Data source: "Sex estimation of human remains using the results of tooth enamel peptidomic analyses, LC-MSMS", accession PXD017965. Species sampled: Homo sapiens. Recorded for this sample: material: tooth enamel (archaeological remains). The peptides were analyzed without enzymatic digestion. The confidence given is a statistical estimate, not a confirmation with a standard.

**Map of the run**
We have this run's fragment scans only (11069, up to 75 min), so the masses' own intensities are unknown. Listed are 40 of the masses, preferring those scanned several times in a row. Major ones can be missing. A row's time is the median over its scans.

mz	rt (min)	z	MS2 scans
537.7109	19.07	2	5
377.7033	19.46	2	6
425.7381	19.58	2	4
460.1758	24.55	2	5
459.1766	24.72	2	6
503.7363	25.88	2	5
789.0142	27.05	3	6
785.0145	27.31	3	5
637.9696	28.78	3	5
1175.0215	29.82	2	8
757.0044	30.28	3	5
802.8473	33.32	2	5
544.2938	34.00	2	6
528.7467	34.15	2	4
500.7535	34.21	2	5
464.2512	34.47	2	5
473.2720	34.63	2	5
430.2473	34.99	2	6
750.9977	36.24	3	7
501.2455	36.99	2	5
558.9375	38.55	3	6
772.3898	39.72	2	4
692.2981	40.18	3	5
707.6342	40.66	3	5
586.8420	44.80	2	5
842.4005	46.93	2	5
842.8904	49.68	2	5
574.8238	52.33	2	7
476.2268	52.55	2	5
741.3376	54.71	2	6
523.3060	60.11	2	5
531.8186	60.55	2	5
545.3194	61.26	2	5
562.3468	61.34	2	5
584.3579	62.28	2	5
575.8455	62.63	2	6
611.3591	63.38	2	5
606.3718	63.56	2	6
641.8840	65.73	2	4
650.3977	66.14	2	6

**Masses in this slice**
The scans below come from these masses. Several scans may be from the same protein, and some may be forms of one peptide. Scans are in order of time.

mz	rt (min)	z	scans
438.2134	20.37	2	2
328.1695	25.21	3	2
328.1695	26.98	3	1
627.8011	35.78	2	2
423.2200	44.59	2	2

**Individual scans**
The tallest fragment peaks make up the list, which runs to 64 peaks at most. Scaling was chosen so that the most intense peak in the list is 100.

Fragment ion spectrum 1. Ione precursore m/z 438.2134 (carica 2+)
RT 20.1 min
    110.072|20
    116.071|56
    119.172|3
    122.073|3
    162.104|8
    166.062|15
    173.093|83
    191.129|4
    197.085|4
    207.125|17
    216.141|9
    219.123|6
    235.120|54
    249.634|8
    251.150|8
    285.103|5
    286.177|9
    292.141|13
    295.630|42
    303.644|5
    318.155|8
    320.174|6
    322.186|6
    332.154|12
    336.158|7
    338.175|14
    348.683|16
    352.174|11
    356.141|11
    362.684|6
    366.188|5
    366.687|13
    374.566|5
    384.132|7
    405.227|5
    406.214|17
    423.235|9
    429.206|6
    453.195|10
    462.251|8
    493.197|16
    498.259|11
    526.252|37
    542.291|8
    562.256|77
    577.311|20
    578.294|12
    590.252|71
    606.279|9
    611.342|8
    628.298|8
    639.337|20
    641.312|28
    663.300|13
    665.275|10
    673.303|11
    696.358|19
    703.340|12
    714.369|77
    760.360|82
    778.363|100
Candidate: PHM(+15.99)AHLGP (prob. 99%)
Fragment annotation: 110.072 imm(H) | 116.071 y1 | 173.093 y2 | 207.125 a2 | 235.120 b2 | 251.150 int. HL | 285.103 int. HM(+15.99) | 286.177 y3 | 295.630 b5++ | 318.155 b3-CH4SO | 322.186 int. AHL | 352.174 b6++ | 356.141 int. HM(+15.99)A | 405.227 y4-H2O | 406.214 p-CH4SO++ | 423.235 y4 | 429.206 p-H2O++ | 453.195 b4 | 493.197 int. HM(+15.99)AH | 526.252 b5-CH4SO | 562.256 a5 | 577.311 y6-CH4SO | 590.252 b5 | 639.337 b6-CH4SO | 641.312 y6 | 696.358 b7-CH4SO | 703.340 b6 | 714.369 y7-CH4SO | 760.360 b7 | 778.363 y7

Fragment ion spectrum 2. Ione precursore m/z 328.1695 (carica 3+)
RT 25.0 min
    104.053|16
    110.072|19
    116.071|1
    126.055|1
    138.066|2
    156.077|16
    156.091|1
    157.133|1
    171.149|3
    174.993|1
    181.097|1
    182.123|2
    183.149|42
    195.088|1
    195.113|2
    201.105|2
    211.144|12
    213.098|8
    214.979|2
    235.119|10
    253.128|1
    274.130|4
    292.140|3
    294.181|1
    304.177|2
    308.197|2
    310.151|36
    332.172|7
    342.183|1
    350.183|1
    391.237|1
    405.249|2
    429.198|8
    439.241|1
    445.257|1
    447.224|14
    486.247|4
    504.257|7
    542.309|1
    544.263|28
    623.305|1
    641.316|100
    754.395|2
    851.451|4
Candidate: MPLPPHPGH (prob. 99%)
Fragment annotation: 104.053 imm(M) | 110.072 imm(H) | 138.066 y1-H2O | 156.077 y1 | 183.149 int. PL-CO | 195.088 y2-H2O | 195.113 int. PP | 201.105 a2 | 211.144 int. PL | 213.098 y2 | 235.119 int. PH | 292.140 y3-H2O | 308.197 int. PLP | 310.151 y3 | 332.172 int. PPH | 342.183 b3 | 405.249 int. PLPP | 429.198 y4-H2O | 439.241 b4 | 445.257 int. LPPH | 486.247 int. PPHPG | 542.309 int. PLPPH | 544.263 y5 | 641.316 y6 | 754.395 y7 | 851.451 y8

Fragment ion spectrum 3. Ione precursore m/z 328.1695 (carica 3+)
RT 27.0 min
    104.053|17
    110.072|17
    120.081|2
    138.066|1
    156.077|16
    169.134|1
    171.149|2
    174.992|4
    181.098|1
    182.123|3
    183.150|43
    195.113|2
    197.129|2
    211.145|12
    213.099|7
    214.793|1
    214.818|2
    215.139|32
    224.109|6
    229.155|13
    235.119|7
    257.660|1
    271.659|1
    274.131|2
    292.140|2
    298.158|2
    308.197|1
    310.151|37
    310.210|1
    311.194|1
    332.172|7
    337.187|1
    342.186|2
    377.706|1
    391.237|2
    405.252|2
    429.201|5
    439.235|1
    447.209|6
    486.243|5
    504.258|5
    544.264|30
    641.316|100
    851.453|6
Same precursor as scan 2, but 2 min later. Recurring here: scan 2's b3, b4, y1, y2, y3, y5, y6 and y8.
Candidate: MPLPPHPGH (prob. 99%)
Fragment annotation: 104.053 imm(M) | 110.072 imm(H) | 138.066 y1-H2O | 156.077 y1 | 183.150 int. PL-CO | 195.113 int. PP | 211.145 int. PL | 213.099 y2 | 224.109 y4++ | 235.119 int. PH | 292.140 y3-H2O | 308.197 int. PLP | 310.151 y3 | 332.172 int. PPH | 342.186 b3 | 377.706 y7++ | 405.252 int. PLPP | 429.201 y4-H2O | 439.235 b4 | 447.209 y4 | 486.243 int. PPHPG | 544.264 y5 | 641.316 y6 | 851.453 y8

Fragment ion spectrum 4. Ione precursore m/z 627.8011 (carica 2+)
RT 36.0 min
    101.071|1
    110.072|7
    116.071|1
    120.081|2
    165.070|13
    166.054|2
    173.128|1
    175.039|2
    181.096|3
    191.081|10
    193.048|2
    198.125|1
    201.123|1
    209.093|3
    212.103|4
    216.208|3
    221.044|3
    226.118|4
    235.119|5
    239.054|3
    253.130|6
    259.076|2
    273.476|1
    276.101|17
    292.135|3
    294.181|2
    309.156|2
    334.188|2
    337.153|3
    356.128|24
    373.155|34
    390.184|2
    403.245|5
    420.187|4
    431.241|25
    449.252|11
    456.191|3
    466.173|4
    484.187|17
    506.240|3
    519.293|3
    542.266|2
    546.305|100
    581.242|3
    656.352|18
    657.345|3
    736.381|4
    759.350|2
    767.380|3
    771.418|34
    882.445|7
Candidate: (-17.03)-QPM(+15.99)QPQPPVHP (prob. 99%)
Fragment annotation: 101.071 imm(Q) | 110.072 imm(H) | 116.071 y1 | 181.096 a2 | 191.081 b2-H2O | 198.125 int. QP-CO | 209.093 b2 | 226.118 int. QP | 235.119 y2-H2O | 253.130 y2 | 276.101 int. M(+15.99)Q | 294.181 int. PPV | 334.188 y3-H2O | 356.128 b3 | 373.155 int. PM(+15.99)Q | 420.187 b4-CH4SO | 431.241 y4-H2O | 449.252 y4 | 456.191 a4 | 466.173 b4-H2O | 484.187 b4 | 519.293 int. PQPPV | 546.305 y5 | 581.242 b5 | 656.352 int. PQPPVH | 771.418 y7 | 882.445 y8-NH3

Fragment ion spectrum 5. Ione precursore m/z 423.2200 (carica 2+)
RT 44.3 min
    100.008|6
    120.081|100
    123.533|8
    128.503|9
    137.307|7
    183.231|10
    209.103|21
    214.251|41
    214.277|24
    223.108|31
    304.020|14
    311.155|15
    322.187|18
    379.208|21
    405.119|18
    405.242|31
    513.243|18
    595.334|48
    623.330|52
Candidate: AHLGPFFG (prob. 98%)
Fragment annotation: 120.081 imm(F) | 209.103 b2 | 223.108 y2 | 322.187 b3 | 379.208 b4 | 595.334 a6 | 623.330 b6

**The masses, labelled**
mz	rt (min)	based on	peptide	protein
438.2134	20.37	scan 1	PHM(+15.99)AHLGP	ENAM
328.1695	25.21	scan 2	MPLPPHPGH	AMELX (or a close relative)
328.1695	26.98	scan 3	MPLPPHPGH	AMELX (or a close relative)
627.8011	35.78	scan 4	(-17.03)-QPM(+15.99)QPQPPVHP	AMELX
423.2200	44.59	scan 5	AHLGPFFG	ENAM

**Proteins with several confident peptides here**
- Scans 1 and 5: 2 peptides of Enamelin (ENAM, Q9NRM1). These scans cover residues 69-79 of its 1142 residues.
- Scans 2, 3 and 4: 2 peptides of Amelogenin, X isoform (AMELX, Q99217). These scans cover residues 17-25 and 138-148 of its 191 residues. 1 of the peptides could also come from a close relative.